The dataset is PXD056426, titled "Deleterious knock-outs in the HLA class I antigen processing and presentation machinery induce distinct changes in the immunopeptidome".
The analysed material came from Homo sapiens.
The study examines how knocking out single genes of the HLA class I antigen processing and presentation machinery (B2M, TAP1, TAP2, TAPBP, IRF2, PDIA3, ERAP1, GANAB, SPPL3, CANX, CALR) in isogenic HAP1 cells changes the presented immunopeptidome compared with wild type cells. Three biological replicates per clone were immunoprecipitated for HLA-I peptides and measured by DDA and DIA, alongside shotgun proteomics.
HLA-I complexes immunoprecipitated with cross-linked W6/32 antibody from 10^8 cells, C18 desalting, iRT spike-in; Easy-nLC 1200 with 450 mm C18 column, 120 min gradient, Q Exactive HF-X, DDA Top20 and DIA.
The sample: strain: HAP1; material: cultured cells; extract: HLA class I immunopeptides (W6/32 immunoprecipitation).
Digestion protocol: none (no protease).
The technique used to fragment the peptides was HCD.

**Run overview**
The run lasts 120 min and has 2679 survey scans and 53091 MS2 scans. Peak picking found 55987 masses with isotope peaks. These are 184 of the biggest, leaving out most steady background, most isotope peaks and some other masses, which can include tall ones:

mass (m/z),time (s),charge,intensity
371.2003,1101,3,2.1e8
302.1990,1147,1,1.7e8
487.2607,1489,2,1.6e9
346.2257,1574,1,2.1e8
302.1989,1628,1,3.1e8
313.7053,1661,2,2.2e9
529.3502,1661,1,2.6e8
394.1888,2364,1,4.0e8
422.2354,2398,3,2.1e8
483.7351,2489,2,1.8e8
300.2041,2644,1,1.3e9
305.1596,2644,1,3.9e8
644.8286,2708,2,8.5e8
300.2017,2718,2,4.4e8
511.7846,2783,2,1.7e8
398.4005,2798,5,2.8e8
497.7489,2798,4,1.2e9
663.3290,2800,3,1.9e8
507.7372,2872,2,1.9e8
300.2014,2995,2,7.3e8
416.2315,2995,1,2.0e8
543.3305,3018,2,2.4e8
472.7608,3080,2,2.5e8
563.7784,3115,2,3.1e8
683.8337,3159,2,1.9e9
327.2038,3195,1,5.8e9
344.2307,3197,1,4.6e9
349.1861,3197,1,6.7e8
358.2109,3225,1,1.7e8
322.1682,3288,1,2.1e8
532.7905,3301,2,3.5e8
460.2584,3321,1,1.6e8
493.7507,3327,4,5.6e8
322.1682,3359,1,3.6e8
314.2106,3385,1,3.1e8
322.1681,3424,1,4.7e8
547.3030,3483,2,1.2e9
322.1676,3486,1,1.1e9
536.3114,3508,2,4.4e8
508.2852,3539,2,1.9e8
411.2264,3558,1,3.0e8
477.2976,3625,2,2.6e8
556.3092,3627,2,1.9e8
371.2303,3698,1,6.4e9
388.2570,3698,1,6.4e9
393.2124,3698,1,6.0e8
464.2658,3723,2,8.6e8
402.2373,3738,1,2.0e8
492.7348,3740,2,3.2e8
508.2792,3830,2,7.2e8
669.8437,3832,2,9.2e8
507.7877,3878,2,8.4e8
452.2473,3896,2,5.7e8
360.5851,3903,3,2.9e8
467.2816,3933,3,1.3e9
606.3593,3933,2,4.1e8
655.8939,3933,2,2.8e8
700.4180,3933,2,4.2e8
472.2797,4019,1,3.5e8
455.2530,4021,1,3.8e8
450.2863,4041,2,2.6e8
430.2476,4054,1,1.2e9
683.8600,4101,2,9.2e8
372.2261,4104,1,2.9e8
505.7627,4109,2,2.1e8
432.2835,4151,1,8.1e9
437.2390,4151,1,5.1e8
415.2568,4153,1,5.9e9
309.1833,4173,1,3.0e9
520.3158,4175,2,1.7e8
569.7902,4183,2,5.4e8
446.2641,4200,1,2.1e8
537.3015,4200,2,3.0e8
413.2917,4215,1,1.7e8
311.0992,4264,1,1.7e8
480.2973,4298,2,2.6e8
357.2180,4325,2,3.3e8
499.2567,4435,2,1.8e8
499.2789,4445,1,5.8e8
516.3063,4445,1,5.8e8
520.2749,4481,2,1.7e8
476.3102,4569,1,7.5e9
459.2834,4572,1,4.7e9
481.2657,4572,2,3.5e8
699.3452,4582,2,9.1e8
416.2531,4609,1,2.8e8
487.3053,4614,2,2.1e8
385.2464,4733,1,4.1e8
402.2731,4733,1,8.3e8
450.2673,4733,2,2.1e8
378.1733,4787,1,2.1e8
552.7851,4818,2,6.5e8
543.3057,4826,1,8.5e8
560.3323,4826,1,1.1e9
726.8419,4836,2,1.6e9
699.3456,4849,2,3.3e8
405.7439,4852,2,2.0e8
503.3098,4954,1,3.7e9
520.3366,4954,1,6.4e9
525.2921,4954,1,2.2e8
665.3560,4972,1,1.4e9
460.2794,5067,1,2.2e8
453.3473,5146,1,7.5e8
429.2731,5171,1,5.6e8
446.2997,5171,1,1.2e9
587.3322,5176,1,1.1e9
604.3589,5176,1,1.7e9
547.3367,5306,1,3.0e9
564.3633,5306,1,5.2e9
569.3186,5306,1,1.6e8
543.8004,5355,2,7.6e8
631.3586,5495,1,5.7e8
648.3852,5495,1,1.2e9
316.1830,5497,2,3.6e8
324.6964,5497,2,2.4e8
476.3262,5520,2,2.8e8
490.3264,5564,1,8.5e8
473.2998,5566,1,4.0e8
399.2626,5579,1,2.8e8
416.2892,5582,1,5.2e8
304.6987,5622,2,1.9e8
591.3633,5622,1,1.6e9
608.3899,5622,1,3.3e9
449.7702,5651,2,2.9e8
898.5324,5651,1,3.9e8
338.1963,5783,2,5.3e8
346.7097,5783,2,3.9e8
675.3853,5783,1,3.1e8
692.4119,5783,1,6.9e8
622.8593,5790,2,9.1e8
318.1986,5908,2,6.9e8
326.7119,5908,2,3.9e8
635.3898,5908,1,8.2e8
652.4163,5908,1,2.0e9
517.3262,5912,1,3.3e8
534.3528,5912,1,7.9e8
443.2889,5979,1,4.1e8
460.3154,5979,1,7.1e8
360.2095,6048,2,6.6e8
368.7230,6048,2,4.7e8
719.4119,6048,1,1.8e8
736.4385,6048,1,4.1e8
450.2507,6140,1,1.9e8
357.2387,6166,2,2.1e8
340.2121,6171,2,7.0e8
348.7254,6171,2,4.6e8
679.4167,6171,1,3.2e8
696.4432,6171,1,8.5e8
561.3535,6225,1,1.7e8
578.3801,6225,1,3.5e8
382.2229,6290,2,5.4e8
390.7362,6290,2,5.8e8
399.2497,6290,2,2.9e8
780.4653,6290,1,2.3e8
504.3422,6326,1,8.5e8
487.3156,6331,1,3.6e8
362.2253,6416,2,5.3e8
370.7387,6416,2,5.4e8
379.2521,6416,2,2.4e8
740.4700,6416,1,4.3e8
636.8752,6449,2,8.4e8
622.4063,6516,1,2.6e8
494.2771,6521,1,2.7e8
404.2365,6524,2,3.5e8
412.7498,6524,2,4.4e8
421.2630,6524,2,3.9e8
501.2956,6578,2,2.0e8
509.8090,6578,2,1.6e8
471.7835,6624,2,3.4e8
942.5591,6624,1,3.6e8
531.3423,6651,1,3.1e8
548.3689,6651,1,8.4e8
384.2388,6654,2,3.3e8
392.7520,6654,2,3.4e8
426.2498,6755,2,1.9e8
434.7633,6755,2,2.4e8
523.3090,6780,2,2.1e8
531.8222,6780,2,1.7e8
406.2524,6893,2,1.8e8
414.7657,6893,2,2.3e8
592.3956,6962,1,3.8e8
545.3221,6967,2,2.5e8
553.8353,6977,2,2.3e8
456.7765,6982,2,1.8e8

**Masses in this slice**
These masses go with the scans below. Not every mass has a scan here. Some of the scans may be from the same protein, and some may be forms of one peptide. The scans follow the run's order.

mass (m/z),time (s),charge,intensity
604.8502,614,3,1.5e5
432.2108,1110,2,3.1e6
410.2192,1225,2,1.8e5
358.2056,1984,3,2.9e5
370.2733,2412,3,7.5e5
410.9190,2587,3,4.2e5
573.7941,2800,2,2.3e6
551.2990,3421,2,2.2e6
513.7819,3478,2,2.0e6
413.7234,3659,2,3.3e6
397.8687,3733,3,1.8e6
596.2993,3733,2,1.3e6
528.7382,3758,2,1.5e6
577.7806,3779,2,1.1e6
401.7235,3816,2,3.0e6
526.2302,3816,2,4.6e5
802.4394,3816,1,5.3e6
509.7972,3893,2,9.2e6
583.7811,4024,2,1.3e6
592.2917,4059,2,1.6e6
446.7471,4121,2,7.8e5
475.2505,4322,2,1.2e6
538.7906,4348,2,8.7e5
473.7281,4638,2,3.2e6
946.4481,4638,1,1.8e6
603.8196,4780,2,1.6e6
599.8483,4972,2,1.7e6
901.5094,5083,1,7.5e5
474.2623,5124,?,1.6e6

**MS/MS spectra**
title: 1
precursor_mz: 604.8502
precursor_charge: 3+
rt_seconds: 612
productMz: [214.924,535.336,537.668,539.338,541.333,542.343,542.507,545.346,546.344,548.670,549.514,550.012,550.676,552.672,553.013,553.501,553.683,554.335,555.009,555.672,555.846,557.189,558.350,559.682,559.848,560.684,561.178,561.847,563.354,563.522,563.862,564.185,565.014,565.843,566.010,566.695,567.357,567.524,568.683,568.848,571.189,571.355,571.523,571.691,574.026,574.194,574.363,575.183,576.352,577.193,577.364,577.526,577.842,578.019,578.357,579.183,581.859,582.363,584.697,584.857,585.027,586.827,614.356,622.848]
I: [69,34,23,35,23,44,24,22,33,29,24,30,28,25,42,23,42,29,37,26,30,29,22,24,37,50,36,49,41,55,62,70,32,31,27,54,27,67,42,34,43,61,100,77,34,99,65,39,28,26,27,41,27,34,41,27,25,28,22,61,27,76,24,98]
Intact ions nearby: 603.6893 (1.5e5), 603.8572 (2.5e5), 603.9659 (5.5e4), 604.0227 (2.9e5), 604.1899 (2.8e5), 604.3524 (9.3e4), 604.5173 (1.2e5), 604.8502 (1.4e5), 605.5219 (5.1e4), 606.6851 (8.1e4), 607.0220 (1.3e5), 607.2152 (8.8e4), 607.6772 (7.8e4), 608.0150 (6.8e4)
Proposed sequence: unidentified

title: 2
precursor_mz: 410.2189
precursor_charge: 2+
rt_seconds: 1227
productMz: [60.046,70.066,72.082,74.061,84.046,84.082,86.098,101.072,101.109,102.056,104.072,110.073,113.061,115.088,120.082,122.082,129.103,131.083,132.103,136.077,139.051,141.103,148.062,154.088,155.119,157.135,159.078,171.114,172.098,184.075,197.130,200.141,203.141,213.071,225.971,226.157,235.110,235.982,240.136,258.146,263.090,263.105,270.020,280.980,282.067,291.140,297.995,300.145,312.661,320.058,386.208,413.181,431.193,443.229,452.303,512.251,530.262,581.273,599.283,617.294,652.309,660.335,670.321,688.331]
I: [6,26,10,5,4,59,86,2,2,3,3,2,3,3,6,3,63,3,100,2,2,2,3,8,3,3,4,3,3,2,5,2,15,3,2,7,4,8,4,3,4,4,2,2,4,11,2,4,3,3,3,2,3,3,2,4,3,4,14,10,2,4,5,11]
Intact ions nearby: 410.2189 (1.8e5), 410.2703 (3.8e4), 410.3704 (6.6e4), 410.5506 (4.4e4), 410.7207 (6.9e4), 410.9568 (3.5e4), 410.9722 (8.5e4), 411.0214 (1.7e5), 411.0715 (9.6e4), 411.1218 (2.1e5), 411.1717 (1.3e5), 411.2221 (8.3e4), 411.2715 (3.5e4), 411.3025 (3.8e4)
Proposed sequence: KEGAGSSAL (0.99)
Assignments: 60.05 is immonium S | 84.05 is immonium E-H2O | 84.08 is immonium K-NH3 | 86.10 is immonium L/I | 101.11 is a1 | 102.06 is immonium E | 131.08 is int. SA-CO | 132.10 is y1 | 159.08 is int. SA | 203.14 is y2 | 240.14 is b2-H2O | 258.15 is b2 | 300.15 is b7-H2O++ | 386.21 is b4 | 443.23 is b5 | 512.25 is b6-H2O | 530.26 is b6 | 599.28 is b7-H2O | 617.29 is b7 | 660.34 is a8 | 670.32 is b8-H2O | 688.33 is b8

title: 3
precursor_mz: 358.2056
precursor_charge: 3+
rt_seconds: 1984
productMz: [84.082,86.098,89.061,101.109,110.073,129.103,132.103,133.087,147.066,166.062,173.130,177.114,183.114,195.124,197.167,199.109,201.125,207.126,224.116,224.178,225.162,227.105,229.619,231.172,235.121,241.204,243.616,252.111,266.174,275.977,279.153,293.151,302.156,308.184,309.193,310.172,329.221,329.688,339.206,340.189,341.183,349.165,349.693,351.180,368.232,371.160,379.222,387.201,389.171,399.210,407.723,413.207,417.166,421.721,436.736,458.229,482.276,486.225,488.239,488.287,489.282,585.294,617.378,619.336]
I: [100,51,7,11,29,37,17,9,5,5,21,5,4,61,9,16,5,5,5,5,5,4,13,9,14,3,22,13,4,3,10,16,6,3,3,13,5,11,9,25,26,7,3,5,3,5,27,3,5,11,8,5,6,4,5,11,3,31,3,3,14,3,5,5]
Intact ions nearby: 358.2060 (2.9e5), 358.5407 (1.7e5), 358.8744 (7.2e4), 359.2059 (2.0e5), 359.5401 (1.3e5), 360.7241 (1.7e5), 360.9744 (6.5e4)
Proposed sequence: KLDPHNHVL (0.99)
Assignments: 84.08 is immonium K-NH3 | 86.10 is immonium L/I | 101.11 is a1 | 110.07 is immonium H | 132.10 is y1 | 224.18 is b2-H2O | 225.16 is b2-NH3 | 231.17 is y2 | 310.17 is y5++ | 329.22 is a3 | 339.21 is b3-H2O | 340.19 is b3-NH3 | 349.17 is int. PHN | 351.18 is int. NHV | 368.23 is y3 | 389.17 is int. HNH | 413.21 is b7-NH3++ | 421.72 is b7++ | 482.28 is y4 | 486.23 is int. PHNH | 488.24 is int. HNHV | 585.29 is int. PHNHV | 619.34 is y5

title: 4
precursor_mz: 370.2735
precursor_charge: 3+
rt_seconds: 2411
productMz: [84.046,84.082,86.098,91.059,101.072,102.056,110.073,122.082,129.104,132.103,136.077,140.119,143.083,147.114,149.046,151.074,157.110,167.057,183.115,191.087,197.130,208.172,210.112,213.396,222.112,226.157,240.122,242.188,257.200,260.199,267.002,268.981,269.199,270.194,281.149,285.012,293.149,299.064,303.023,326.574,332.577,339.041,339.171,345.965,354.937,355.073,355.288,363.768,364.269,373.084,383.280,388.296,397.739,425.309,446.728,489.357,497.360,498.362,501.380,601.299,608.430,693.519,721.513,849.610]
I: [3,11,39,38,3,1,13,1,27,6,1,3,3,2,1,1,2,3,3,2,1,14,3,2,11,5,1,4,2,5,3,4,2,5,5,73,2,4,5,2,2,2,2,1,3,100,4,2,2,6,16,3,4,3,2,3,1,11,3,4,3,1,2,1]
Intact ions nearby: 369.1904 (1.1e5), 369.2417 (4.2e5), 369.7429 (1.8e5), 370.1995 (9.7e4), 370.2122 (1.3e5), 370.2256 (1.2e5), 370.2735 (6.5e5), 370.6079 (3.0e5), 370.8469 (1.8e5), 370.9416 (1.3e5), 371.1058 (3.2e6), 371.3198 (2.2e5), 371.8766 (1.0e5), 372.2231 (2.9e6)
Proposed sequence: RLLPKLKKI (0.98)
Assignments: 84.08 is immonium K-NH3 | 86.10 is immonium L/I | 132.10 is y1 | 242.19 is y2-H2O | 260.20 is y2 | 270.19 is b2 | 355.29 is a3 | 363.77 is y6++ | 364.27 is precursor-H2O+++ | 383.28 is b3 | 388.30 is y3 | 425.31 is b7++ | 489.36 is b8++ | 501.38 is y4 | 608.43 is b5 | 693.52 is a6 | 721.51 is b6 | 849.61 is b7

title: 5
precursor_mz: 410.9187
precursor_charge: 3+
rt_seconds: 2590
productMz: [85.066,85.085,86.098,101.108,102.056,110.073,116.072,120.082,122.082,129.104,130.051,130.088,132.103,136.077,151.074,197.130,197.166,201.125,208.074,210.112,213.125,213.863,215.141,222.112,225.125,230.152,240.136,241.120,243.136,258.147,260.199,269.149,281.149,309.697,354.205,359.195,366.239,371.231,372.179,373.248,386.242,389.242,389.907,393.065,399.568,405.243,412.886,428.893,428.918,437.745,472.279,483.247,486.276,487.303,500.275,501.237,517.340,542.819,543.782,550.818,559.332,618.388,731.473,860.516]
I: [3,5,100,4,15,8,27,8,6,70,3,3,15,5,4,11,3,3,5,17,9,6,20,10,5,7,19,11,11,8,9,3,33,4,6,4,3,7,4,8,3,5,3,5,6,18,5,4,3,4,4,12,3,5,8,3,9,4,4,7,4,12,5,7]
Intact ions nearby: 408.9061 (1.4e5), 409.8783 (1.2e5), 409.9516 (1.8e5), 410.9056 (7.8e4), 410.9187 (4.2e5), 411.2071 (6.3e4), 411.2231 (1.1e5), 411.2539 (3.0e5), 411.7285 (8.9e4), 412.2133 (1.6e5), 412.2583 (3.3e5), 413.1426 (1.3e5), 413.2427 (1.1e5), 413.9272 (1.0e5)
Proposed sequence: KELEITKEKL (0.99)
Assignments: 86.10 is immonium L/I | 101.11 is a1 | 102.06 is immonium E | 132.10 is y1 | 197.13 is int. IT-H2O | 215.14 is int. IT | 225.13 is int. EL-H2O | 230.15 is a2 | 240.14 is b2-H2O | 241.12 is b2-NH3 | 243.14 is int. EL | 258.15 is b2 | 260.20 is y2 | 309.70 is y5++ | 354.21 is b3-NH3 | 359.20 is int. TKE | 366.24 is y6++ | 371.23 is b3 | 372.18 is int. ELE | 386.24 is int. KEK | 389.24 is y3 | 405.24 is precursor-NH3+++ | 472.28 is a4 | 483.25 is b4-NH3 | 486.28 is b8++ | 487.30 is y8++ | 500.28 is b4 | 517.34 is y4 | 542.82 is y9-H2O++ | 618.39 is y5 | 731.47 is y6 | 860.52 is y7

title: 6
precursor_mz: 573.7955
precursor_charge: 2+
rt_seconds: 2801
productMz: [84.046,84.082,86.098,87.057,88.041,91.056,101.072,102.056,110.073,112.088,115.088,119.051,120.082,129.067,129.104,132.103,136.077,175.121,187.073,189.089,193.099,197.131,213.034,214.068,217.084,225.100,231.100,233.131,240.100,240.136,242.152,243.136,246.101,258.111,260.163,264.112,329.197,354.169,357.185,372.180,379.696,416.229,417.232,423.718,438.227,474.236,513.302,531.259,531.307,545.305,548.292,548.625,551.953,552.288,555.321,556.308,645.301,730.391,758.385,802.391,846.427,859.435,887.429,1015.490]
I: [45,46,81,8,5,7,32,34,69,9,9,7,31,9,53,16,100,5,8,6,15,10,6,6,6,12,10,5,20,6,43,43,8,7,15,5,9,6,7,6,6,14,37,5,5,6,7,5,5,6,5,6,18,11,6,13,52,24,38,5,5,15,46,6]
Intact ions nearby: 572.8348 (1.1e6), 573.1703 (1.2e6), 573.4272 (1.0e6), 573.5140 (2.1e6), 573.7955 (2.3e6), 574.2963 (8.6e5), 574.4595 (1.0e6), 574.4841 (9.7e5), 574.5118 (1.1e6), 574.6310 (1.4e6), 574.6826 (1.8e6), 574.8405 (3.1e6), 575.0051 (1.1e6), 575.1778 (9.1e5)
Proposed sequence: RETSGNLEQL (0.99)
Assignments: 84.05 is immonium E-H2O | 86.10 is immonium L/I | 87.06 is immonium N | 101.07 is immonium Q | 102.06 is immonium E | 112.09 is immonium R-NH3 | 132.10 is y1 | 242.15 is y2-H2O | 243.14 is y2-NH3 | 260.16 is y2 | 357.19 is int. NLE | 372.18 is y3-NH3 | 379.70 is b7++ | 474.24 is b4 | 531.26 is b5 | 645.30 is b6 | 730.39 is a7 | 758.39 is b7 | 859.44 is a8 | 887.43 is b8 | 1015.49 is b9

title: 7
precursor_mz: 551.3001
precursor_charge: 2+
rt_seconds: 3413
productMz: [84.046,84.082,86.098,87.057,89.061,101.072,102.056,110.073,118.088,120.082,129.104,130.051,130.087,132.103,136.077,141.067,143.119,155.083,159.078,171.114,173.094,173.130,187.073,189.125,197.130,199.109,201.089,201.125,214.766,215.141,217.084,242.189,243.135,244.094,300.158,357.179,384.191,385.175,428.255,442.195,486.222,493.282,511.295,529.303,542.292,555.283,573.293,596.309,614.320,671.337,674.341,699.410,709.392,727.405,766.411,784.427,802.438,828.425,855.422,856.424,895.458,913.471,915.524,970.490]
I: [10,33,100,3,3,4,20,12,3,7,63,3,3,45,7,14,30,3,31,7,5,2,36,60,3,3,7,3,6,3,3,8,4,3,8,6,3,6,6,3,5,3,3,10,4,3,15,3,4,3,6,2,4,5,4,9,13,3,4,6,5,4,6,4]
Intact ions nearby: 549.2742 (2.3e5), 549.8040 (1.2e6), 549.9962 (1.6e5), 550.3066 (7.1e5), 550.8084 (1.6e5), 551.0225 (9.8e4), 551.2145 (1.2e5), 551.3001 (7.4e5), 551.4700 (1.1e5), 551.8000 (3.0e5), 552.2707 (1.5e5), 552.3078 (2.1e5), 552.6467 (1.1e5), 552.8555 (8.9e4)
Proposed sequence: GEIKTPTGEGL (0.99)
Assignments: 84.05 is immonium E-H2O | 84.08 is immonium K-NH3 | 86.10 is immonium L/I | 102.06 is immonium E | 132.10 is y1 | 159.08 is a2 | 171.11 is y2-H2O | 187.07 is b2 | 189.13 is y2 | 199.11 is int. TP | 215.14 is int. EI-CO | 242.19 is int. IK | 243.14 is int. EI | 244.09 is int. GEG | 300.16 is b3 | 357.18 is y4-H2O | 385.18 is int. PTGE | 428.26 is b4 | 442.20 is int. PTGEG | 511.30 is b5-H2O | 529.30 is b5 | 542.29 is precursor-H2O++ | 555.28 is y6-H2O | 573.29 is y6 | 674.34 is y7 | 699.41 is a7 | 709.39 is b7-H2O | 727.41 is b7 | 766.41 is b8-H2O | 784.43 is b8 | 802.44 is y8 | 895.46 is b9-H2O | 913.47 is b9 | 915.52 is y9 | 970.49 is b10

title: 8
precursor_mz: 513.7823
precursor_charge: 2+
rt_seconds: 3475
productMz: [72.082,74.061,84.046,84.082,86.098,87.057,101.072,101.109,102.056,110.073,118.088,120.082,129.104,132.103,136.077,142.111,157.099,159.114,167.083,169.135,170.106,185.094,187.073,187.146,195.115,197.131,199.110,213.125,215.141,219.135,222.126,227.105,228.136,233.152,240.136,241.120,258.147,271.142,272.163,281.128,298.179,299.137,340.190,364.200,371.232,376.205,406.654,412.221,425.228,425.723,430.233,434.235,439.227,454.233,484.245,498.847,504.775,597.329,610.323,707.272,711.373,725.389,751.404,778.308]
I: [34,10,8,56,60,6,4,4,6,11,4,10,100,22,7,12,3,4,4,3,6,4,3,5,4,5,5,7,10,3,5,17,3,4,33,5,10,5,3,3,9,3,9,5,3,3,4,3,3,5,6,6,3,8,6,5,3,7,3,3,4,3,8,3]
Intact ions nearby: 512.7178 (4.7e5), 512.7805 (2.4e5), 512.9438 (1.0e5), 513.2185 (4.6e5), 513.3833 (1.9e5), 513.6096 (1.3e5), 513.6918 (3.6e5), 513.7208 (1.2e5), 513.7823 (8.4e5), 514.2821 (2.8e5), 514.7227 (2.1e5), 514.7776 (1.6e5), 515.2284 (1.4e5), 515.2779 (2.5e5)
Proposed sequence: KEQPDLPSL (0.99)
Assignments: 84.05 is immonium E-H2O | 84.08 is immonium K-NH3 | 86.10 is immonium L/I | 101.07 is immonium Q | 101.11 is a1 | 102.06 is immonium E | 132.10 is y1 | 219.14 is y2 | 240.14 is b2-H2O | 241.12 is b2-NH3 | 258.15 is b2 | 298.18 is y3-H2O | 439.23 is b8-H2O++ | 454.23 is int. QPDL | 504.78 is precursor-H2O++ | 711.37 is b6 | 751.40 is y7-H2O

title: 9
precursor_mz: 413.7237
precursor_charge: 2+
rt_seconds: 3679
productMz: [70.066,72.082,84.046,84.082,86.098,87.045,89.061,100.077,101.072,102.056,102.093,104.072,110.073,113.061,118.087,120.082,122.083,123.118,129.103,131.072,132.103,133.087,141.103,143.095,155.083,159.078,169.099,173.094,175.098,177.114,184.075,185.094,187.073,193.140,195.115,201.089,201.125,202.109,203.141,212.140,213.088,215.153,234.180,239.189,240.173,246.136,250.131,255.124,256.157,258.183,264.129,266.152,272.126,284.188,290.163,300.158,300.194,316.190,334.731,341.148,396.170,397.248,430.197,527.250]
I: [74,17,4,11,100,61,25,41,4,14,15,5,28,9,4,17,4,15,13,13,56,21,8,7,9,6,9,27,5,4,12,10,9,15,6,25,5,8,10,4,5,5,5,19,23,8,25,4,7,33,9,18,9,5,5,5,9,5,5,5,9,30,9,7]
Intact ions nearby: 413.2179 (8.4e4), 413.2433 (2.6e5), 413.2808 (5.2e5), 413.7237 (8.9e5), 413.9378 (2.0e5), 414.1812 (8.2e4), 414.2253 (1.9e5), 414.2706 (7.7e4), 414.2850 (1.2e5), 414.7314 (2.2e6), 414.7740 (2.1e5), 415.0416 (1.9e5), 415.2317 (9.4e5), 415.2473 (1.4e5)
Proposed sequence: AEAASPPAL (0.60); else VDSGAPPAL (0.35)
Assignments (best match): 70.07 is immonium P | 84.05 is immonium E-H2O | 86.10 is immonium L/I | 102.06 is immonium E | 132.10 is y1 | 173.09 is a2 | 201.09 is b2 | 203.14 is y2 | 266.15 is int. PPA | 272.13 is b3 | 300.19 is y3 | 397.25 is y4 | 430.20 is b5 | 527.25 is b6

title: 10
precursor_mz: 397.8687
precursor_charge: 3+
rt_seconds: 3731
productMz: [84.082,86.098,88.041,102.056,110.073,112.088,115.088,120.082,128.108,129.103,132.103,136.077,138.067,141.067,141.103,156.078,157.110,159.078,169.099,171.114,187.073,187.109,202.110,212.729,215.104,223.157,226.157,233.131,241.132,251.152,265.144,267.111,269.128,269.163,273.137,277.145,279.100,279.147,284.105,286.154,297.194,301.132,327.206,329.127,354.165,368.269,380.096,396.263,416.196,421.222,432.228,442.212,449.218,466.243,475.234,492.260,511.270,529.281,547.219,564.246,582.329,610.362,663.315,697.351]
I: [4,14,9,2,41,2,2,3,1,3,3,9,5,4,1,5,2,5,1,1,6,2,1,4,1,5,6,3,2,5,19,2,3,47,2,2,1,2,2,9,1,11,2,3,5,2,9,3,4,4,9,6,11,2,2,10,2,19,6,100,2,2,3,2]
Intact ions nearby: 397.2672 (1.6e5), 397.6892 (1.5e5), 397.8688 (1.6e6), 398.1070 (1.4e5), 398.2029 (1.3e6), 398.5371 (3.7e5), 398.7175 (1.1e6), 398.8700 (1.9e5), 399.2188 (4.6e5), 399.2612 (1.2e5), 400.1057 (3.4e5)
Proposed sequence: REYDVPYHI (0.99)
Assignments: 86.10 is immonium L/I | 88.04 is immonium D | 102.06 is immonium E | 110.07 is immonium H | 112.09 is immonium R-NH3 | 132.10 is y1 | 136.08 is immonium Y | 187.11 is int. DV-CO | 215.10 is int. DV | 251.15 is y2-H2O | 265.14 is y4++ | 269.13 is b2-NH3 | 269.16 is y2 | 273.14 is int. YH-CO | 279.10 is int. YD | 286.15 is b2 | 301.13 is int. YH | 421.22 is a3 | 432.23 is y3 | 449.22 is b3 | 511.27 is y4-H2O | 529.28 is y4 | 547.22 is b4-NH3 | 564.25 is b4 | 663.32 is b5

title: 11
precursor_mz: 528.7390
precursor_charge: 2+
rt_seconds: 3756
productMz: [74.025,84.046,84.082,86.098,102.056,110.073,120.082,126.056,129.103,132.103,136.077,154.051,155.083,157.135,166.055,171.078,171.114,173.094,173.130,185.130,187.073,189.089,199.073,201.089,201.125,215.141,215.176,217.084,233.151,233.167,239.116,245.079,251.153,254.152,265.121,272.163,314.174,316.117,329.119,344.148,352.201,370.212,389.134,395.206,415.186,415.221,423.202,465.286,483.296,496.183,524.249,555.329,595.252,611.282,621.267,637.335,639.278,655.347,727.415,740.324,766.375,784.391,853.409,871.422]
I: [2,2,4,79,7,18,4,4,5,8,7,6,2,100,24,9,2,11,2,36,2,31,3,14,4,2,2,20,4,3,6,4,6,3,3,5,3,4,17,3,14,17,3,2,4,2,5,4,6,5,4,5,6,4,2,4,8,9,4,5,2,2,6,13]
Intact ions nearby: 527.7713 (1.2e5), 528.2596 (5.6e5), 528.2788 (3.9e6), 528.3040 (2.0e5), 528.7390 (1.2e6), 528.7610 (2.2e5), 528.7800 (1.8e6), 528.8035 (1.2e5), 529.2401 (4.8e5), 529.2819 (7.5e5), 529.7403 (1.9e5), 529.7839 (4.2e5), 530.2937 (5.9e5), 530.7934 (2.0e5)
Proposed sequence: no peptide assigned

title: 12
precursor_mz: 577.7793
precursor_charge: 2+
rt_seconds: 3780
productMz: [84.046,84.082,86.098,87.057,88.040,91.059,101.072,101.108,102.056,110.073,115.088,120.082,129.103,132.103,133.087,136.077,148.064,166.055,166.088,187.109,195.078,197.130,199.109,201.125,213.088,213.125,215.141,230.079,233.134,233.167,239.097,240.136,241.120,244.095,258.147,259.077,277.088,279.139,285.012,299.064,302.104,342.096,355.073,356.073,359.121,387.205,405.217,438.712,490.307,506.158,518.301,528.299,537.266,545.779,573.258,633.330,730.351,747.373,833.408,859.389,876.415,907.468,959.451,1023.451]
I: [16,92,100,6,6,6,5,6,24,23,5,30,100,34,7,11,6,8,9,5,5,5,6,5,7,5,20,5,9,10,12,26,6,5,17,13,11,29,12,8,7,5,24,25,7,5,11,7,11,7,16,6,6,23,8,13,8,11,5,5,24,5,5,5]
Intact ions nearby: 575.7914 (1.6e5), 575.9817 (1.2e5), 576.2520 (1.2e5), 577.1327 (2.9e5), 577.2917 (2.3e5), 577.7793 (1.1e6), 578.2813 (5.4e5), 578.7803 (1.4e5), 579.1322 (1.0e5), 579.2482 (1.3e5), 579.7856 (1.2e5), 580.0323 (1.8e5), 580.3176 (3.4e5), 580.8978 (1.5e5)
Proposed sequence: KEFIDNEM(ox)I (0.75); else KEFIDNEM(ox)L (0.20)
Assignments (best match): 84.05 is immonium E-H2O | 84.08 is immonium K-NH3 | 86.10 is immonium L/I | 87.06 is immonium N | 88.04 is immonium D | 101.11 is a1 | 102.06 is immonium E | 120.08 is immonium F | 132.10 is y1 | 215.14 is y2-CH4SO | 240.14 is b2-H2O | 241.12 is b2-NH3 | 258.15 is b2 | 279.14 is y2 | 359.12 is int. DNE | 387.21 is b3-H2O | 405.22 is b3 | 438.71 is b7++ | 490.31 is a4 | 506.16 is int. DNEM(ox) | 518.30 is b4 | 545.78 is precursor-CH4SO++ | 573.26 is y5-CH4SO | 633.33 is b5 | 730.35 is b6-NH3 | 747.37 is b6 | 833.41 is y7-CH4SO | 859.39 is b7-NH3 | 876.42 is b7 | 959.45 is b8-CH4SO | 1023.45 is b8

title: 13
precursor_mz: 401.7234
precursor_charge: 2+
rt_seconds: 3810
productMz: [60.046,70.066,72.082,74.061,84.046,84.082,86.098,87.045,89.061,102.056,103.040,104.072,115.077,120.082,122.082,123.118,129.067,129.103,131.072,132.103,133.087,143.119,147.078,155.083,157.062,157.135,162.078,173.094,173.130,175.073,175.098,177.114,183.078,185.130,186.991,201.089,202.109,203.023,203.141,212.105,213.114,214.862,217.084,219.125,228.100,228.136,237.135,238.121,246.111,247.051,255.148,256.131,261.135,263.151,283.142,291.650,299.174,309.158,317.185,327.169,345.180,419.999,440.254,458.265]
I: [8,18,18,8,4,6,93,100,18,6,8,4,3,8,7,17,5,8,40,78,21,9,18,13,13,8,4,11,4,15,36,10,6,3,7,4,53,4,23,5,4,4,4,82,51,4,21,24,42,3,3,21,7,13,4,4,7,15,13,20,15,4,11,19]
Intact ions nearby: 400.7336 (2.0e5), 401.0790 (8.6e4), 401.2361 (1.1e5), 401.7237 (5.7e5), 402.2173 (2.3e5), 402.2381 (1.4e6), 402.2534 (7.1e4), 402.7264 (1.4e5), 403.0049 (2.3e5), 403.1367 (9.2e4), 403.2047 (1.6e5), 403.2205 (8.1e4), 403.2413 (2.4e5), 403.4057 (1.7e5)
Proposed sequence: SSAVPGTAL (0.99)
Assignments: 60.05 is a1 | 70.07 is immonium P | 72.08 is immonium V | 74.06 is immonium T | 86.10 is immonium L/I | 132.10 is y1 | 147.08 is a2 | 157.06 is b2-H2O | 175.07 is b2 | 185.13 is y2-H2O | 203.14 is y2 | 228.10 is b3-H2O | 238.12 is int. PGT-H2O | 246.11 is b3 | 256.13 is int. PGT | 317.19 is a4 | 327.17 is b4-H2O | 345.18 is b4 | 440.25 is y5-H2O | 458.27 is y5

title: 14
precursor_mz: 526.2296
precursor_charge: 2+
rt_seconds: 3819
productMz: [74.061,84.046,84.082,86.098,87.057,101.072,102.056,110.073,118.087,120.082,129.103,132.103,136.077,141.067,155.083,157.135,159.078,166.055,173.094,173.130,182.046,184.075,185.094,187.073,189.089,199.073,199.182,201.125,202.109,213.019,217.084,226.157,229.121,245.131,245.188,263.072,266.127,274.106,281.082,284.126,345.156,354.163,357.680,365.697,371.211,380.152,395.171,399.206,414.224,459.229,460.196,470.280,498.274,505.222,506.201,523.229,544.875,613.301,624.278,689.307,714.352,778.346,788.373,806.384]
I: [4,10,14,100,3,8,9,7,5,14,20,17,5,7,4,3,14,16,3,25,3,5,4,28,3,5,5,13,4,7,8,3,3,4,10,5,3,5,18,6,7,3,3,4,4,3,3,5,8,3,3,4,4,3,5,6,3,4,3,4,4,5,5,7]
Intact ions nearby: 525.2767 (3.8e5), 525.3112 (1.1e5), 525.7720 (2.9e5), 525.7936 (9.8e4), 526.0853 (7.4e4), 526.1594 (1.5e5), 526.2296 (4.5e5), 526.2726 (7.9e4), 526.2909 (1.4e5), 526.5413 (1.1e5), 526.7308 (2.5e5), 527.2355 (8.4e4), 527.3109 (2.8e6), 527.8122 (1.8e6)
Proposed sequence: GESPGPFVDM(ox) (0.99)
Assignments: 84.05 is immonium E-H2O | 102.06 is immonium E | 120.08 is immonium F | 159.08 is a2 | 166.06 is y1 | 187.07 is b2 | 217.08 is y2-CH4SO | 263.07 is y2-H2O | 274.11 is b3 | 281.08 is y2 | 380.15 is y3 | 399.21 is int. PGPF | 459.23 is int. PFVD | 498.27 is int. PGPFV | 613.30 is int. PGPFVD | 624.28 is y5 | 714.35 is y7-CH4SO | 778.35 is y7

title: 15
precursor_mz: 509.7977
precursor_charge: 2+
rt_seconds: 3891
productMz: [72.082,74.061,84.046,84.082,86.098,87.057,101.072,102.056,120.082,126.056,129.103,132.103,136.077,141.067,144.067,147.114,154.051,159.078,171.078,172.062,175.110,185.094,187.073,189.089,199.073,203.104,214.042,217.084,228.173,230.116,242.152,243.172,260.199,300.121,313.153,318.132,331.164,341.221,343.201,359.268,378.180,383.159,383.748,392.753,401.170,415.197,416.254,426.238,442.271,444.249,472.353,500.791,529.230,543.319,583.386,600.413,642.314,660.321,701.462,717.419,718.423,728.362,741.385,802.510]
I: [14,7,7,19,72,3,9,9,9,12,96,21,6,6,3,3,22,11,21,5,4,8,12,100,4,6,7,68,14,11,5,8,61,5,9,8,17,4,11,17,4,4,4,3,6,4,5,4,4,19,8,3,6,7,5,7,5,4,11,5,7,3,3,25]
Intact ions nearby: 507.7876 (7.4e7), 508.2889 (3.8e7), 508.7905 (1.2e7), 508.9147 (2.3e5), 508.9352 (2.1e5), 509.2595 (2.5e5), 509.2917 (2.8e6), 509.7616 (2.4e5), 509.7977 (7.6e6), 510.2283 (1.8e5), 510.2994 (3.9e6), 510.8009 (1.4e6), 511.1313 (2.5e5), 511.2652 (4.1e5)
Proposed sequence: SETTQIVKL (0.99)
Assignments: 72.08 is immonium V | 74.06 is immonium T | 84.05 is immonium E-H2O | 84.08 is immonium K-NH3 | 86.10 is immonium L/I | 101.07 is immonium Q | 102.06 is immonium E | 132.10 is y1 | 175.11 is int. TT-CO | 185.09 is int. TT-H2O | 189.09 is a2 | 199.07 is b2-H2O | 203.10 is int. TT | 217.08 is b2 | 228.17 is int. VK | 230.12 is int. TQ | 242.15 is int. QI | 243.17 is y2-NH3 | 260.20 is y2 | 300.12 is b3-H2O | 313.15 is int. TTQ-H2O | 318.13 is b3 | 331.16 is int. TTQ | 341.22 is int. QIV | 343.20 is int. TQI | 359.27 is y3 | 392.75 is y7-H2O++ | 401.17 is b4-H2O | 442.27 is int. TQIV | 444.25 is b8++ | 472.35 is y4 | 500.79 is precursor-H2O++ | 529.23 is b5-H2O | 583.39 is y5-NH3 | 600.41 is y5 | 642.31 is b6-H2O | 660.32 is b6 | 701.46 is y6 | 741.39 is b7-H2O | 802.51 is y7

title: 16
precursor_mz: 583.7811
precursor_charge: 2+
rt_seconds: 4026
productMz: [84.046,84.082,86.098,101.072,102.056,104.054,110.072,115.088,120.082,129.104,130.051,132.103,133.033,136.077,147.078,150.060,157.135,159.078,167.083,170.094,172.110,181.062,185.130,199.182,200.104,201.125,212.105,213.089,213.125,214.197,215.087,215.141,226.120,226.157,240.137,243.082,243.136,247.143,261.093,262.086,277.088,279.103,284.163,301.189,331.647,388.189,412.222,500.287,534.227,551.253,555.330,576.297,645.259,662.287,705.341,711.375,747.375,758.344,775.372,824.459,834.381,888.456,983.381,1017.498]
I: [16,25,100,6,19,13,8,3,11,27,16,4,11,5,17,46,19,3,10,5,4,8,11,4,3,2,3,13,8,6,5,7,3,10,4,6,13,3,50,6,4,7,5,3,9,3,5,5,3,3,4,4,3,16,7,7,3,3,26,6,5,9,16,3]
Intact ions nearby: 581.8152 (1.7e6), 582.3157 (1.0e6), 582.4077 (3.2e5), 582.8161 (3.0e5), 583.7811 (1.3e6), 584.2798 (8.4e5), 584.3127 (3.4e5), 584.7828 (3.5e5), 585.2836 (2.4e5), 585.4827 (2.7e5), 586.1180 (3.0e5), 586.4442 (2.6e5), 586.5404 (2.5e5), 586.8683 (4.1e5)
Proposed sequence: KEM(ox)EQLLEM (0.99)
Assignments: 84.05 is immonium E-H2O | 84.08 is immonium K-NH3 | 86.10 is immonium L/I | 101.07 is immonium Q | 102.06 is immonium E | 104.05 is immonium M | 150.06 is y1 | 215.14 is int. LE-CO | 240.14 is b2-H2O | 243.14 is int. LE | 261.09 is y2-H2O | 277.09 is int. EM(ox) | 279.10 is y2 | 331.65 is b5++ | 388.19 is b6++ | 534.23 is b4 | 645.26 is b5-NH3 | 662.29 is b5 | 711.38 is b6-CH4SO | 747.38 is a6 | 758.34 is b6-NH3 | 775.37 is b6 | 824.46 is b7-CH4SO | 888.46 is b7 | 1017.50 is b8

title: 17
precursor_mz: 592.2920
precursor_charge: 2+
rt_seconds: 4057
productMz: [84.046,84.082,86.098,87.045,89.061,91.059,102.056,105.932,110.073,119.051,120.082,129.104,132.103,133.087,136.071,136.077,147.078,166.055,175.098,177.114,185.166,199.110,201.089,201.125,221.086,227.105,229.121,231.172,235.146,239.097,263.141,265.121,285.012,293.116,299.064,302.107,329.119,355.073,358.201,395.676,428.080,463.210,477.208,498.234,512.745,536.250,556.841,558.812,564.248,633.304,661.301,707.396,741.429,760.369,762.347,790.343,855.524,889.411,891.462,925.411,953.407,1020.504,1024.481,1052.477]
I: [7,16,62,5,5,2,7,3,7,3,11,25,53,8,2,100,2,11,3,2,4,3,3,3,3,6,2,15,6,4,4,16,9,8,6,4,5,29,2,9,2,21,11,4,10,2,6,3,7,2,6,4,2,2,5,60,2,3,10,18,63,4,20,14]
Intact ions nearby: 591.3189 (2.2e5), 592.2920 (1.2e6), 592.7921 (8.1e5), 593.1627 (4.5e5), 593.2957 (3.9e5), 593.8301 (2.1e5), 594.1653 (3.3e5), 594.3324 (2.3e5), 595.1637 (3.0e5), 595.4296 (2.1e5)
Proposed sequence: YEDRPEYVL (0.99)
Assignments: 84.05 is immonium E-H2O | 86.10 is immonium L/I | 102.06 is immonium E | 132.10 is y1 | 136.08 is immonium Y | 199.11 is int. PE-CO | 227.11 is int. PE | 231.17 is y2 | 235.15 is int. YV-CO | 263.14 is int. YV | 265.12 is a2 | 293.12 is b2 | 395.68 is b6++ | 477.21 is b7++ | 498.23 is int. EDRP | 536.25 is a4 | 564.25 is b4 | 633.30 is a5 | 661.30 is b5 | 762.35 is a6 | 790.34 is b6 | 891.46 is y7 | 925.41 is a7 | 953.41 is b7 | 1020.50 is y8 | 1024.48 is a8 | 1052.48 is b8

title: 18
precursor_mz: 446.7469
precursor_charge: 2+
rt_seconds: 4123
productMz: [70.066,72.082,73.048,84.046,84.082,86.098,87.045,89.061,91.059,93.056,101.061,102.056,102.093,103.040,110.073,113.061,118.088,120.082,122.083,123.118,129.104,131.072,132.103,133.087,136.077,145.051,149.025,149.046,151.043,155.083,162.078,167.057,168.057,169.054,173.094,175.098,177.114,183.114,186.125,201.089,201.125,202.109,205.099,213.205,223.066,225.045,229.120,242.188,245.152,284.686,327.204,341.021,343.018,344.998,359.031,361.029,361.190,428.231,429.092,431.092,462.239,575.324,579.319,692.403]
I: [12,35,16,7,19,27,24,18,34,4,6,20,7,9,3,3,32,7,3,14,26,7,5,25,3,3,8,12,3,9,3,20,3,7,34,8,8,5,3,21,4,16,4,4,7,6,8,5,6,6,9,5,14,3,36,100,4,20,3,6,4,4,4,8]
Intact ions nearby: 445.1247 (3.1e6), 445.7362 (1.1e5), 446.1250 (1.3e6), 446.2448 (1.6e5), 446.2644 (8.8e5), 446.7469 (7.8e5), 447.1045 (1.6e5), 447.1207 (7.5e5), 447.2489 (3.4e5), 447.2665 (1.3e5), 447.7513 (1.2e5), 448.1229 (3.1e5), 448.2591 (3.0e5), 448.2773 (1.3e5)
Proposed sequence: AELKGFEV (0.90)
Assignments: 72.08 is immonium V | 84.05 is immonium E-H2O | 84.08 is immonium K-NH3 | 86.10 is immonium L/I | 102.06 is immonium E | 118.09 is y1 | 120.08 is immonium F | 173.09 is a2 | 201.09 is b2 | 229.12 is y2-H2O | 462.24 is int. KGFE | 579.32 is y5 | 692.40 is y6

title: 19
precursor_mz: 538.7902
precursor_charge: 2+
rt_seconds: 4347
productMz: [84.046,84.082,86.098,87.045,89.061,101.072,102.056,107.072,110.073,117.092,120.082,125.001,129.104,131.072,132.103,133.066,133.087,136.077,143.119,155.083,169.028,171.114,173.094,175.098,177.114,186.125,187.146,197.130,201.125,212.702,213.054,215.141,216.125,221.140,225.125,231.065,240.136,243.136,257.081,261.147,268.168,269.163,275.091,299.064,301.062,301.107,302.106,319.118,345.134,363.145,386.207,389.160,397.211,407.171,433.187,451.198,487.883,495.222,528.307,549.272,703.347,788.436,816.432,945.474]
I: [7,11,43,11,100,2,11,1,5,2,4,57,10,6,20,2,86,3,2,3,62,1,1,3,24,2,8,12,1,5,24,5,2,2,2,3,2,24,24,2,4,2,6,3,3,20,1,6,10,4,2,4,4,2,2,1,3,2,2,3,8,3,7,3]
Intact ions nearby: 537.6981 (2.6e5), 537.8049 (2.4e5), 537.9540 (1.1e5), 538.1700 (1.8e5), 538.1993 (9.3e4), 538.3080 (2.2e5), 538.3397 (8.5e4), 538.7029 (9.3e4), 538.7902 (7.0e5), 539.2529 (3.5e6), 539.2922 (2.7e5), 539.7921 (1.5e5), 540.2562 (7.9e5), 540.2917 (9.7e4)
Proposed sequence: KEQYPGIEI (0.99)
Assignments: 84.05 is immonium E-H2O | 84.08 is immonium K-NH3 | 86.10 is immonium L/I | 101.07 is immonium Q | 102.06 is immonium E | 132.10 is y1 | 136.08 is immonium Y | 240.14 is b2-H2O | 243.14 is y2-H2O | 261.15 is y2 | 386.21 is b3 | 528.31 is y5 | 549.27 is b4 | 703.35 is b6 | 788.44 is a7 | 816.43 is b7 | 945.47 is b8

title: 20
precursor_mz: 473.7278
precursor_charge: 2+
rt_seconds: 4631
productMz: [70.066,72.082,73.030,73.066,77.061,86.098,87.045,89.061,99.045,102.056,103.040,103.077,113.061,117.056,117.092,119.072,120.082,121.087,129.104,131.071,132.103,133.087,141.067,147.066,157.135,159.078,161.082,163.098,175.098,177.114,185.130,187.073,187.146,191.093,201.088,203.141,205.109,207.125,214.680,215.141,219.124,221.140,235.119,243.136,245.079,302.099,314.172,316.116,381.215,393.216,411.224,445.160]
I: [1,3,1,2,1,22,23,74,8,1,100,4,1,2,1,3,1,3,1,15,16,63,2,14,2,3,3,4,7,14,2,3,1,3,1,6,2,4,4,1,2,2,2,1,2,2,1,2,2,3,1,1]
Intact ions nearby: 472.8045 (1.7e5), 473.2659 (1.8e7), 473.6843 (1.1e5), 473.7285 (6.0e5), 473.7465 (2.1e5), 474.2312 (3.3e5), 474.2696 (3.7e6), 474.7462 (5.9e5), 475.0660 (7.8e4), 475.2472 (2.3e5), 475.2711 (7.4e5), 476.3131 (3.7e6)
Proposed sequence: GEDEAELAL (0.90)
Assignments: 86.10 is immonium L/I | 102.06 is immonium E | 132.10 is y1 | 159.08 is a2 | 185.13 is y2-H2O | 187.07 is b2 | 203.14 is y2 | 302.10 is b3

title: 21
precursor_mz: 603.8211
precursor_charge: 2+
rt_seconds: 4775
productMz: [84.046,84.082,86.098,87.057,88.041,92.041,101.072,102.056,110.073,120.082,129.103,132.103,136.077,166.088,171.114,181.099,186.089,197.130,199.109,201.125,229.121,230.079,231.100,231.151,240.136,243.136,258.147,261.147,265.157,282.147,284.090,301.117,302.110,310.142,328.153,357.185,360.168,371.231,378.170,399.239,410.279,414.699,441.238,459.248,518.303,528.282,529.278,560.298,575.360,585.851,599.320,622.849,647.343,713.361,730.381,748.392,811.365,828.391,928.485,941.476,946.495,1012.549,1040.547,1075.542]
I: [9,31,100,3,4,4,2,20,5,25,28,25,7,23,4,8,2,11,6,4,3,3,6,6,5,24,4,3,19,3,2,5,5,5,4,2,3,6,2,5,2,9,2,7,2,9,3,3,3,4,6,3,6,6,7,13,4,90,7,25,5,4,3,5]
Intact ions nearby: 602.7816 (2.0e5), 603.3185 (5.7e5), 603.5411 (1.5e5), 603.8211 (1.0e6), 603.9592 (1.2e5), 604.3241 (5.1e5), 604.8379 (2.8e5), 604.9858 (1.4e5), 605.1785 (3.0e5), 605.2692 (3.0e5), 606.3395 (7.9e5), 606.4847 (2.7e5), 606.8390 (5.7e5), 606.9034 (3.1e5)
Proposed sequence: KEIFETPTEI (0.99)
Assignments: 84.05 is immonium E-H2O | 84.08 is immonium K-NH3 | 86.10 is immonium L/I | 102.06 is immonium E | 120.08 is immonium F | 132.10 is y1 | 171.11 is int. TP-CO | 181.10 is int. TP-H2O | 199.11 is int. TP | 231.10 is int. ET | 240.14 is b2-H2O | 243.14 is y2-H2O | 258.15 is b2 | 261.15 is y2 | 310.14 is int. ETP-H2O | 328.15 is int. ETP | 371.23 is b3 | 378.17 is int. FET | 441.24 is y4-H2O | 459.25 is y4 | 518.30 is b4 | 560.30 is y5 | 647.34 is b5 | 730.38 is b6-H2O | 748.39 is b6 | 928.49 is b8-H2O | 946.50 is b8 | 1075.54 is b9

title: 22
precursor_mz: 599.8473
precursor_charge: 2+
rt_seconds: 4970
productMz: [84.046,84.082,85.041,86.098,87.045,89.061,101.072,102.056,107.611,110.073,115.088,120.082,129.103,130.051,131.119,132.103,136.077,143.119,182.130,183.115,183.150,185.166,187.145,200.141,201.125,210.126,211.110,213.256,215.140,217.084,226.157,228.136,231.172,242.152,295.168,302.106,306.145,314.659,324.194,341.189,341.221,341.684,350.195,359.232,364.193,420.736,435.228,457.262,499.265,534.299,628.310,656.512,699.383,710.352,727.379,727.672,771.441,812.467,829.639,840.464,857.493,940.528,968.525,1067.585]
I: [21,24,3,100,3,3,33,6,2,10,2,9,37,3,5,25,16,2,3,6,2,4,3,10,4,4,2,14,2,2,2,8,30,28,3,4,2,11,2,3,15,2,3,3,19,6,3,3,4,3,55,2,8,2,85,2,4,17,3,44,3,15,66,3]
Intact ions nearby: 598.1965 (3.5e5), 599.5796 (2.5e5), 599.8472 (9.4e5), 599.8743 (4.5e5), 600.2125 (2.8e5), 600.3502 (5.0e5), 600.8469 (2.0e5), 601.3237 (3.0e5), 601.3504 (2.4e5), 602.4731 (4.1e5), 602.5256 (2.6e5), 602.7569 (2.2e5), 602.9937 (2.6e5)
Proposed sequence: no peptide assigned

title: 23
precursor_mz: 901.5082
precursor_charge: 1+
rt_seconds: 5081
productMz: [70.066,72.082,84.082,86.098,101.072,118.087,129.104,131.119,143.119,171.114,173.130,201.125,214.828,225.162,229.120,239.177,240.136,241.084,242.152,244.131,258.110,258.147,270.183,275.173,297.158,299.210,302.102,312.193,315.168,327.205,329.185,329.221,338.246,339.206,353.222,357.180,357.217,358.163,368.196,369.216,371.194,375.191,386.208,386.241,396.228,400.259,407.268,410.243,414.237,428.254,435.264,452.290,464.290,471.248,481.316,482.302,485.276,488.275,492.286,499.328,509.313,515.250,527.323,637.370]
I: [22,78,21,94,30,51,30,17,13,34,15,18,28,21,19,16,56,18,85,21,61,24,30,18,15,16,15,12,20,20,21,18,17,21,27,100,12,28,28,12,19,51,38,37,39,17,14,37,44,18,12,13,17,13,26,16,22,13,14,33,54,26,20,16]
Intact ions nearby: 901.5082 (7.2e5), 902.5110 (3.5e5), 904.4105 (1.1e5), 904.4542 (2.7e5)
Proposed sequence: GLVGSLQEV (0.99)
Assignments: 72.08 is immonium V | 86.10 is immonium L/I | 101.07 is immonium Q | 118.09 is y1 | 143.12 is a2 | 171.11 is b2 | 229.12 is y2-H2O | 240.14 is int. GSL-H2O | 244.13 is int. VGS | 258.15 is int. GSL | 270.18 is b3 | 299.21 is a4 | 327.21 is b4 | 329.19 is int. SLQ | 357.18 is y3-H2O | 357.22 is int. LVGS | 371.19 is int. LQE | 375.19 is y3 | 386.21 is int. GSLQ | 386.24 is a5 | 396.23 is b5-H2O | 414.24 is b5 | 471.25 is y4-NH3 | 488.28 is y4 | 499.33 is a6 | 509.31 is b6-H2O | 527.32 is b6 | 637.37 is b7-H2O

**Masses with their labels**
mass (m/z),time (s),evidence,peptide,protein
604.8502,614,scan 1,unknown,-
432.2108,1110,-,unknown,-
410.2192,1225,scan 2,KEGAGSSAL,STRBP
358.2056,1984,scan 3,KLDPHNHVL,STIP1
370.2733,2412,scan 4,RLLPKLKKI,MIS18BP1
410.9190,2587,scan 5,KELEITKEKL,CEP290
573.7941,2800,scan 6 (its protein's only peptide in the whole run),RETSGNLEQL,ANXA5 (rests on one peptide)
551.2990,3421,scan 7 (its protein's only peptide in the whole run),GEIKTPTGEGL,SVIL (rests on one peptide)
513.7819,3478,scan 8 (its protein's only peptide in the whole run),KEQPDLPSL,HIVEP3 (rests on one peptide)
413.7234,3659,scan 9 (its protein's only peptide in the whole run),AEAASPPAL (uncertain),"RNFT2, if the peptide is right (rests on one peptide)"
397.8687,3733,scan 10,REYDVPYHI,POLE
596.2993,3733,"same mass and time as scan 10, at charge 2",REYDVPYHI,POLE
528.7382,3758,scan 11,unknown,-
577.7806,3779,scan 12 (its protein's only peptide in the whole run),KEFIDNEM(ox)I (I or L uncertain),SSH2 (or a close relative) (rests on one peptide)
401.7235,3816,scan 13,SSAVPGTAL,RAD54L2
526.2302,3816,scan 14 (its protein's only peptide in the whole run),GESPGPFVDM(ox),NYNRIN (rests on one peptide)
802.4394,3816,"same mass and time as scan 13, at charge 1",SSAVPGTAL,RAD54L2
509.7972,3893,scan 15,SETTQIVKL,IFT80
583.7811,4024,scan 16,KEM(ox)EQLLEM,KNSTRN
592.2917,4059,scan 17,YEDRPEYVL,CELSR2
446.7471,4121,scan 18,AELKGFEV,POLE
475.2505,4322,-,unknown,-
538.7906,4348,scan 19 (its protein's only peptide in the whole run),KEQYPGIEI,MIEN1 (rests on one peptide)
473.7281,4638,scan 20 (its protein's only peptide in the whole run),GEDEAELAL,MAP1S (rests on one peptide)
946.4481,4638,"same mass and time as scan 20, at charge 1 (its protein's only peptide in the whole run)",GEDEAELAL,MAP1S (rests on one peptide)
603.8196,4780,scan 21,KEIFETPTEI,CAMK4
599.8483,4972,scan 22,unknown,-
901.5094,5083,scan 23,GLVGSLQEV,ANAPC1
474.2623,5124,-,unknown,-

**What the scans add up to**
- Scans 10 and 18: 2 peptides of DNA polymerase epsilon catalytic subunit A (POLE, Q07864). These scans cover residues 222-230 and 966-973 of its 2286 residues.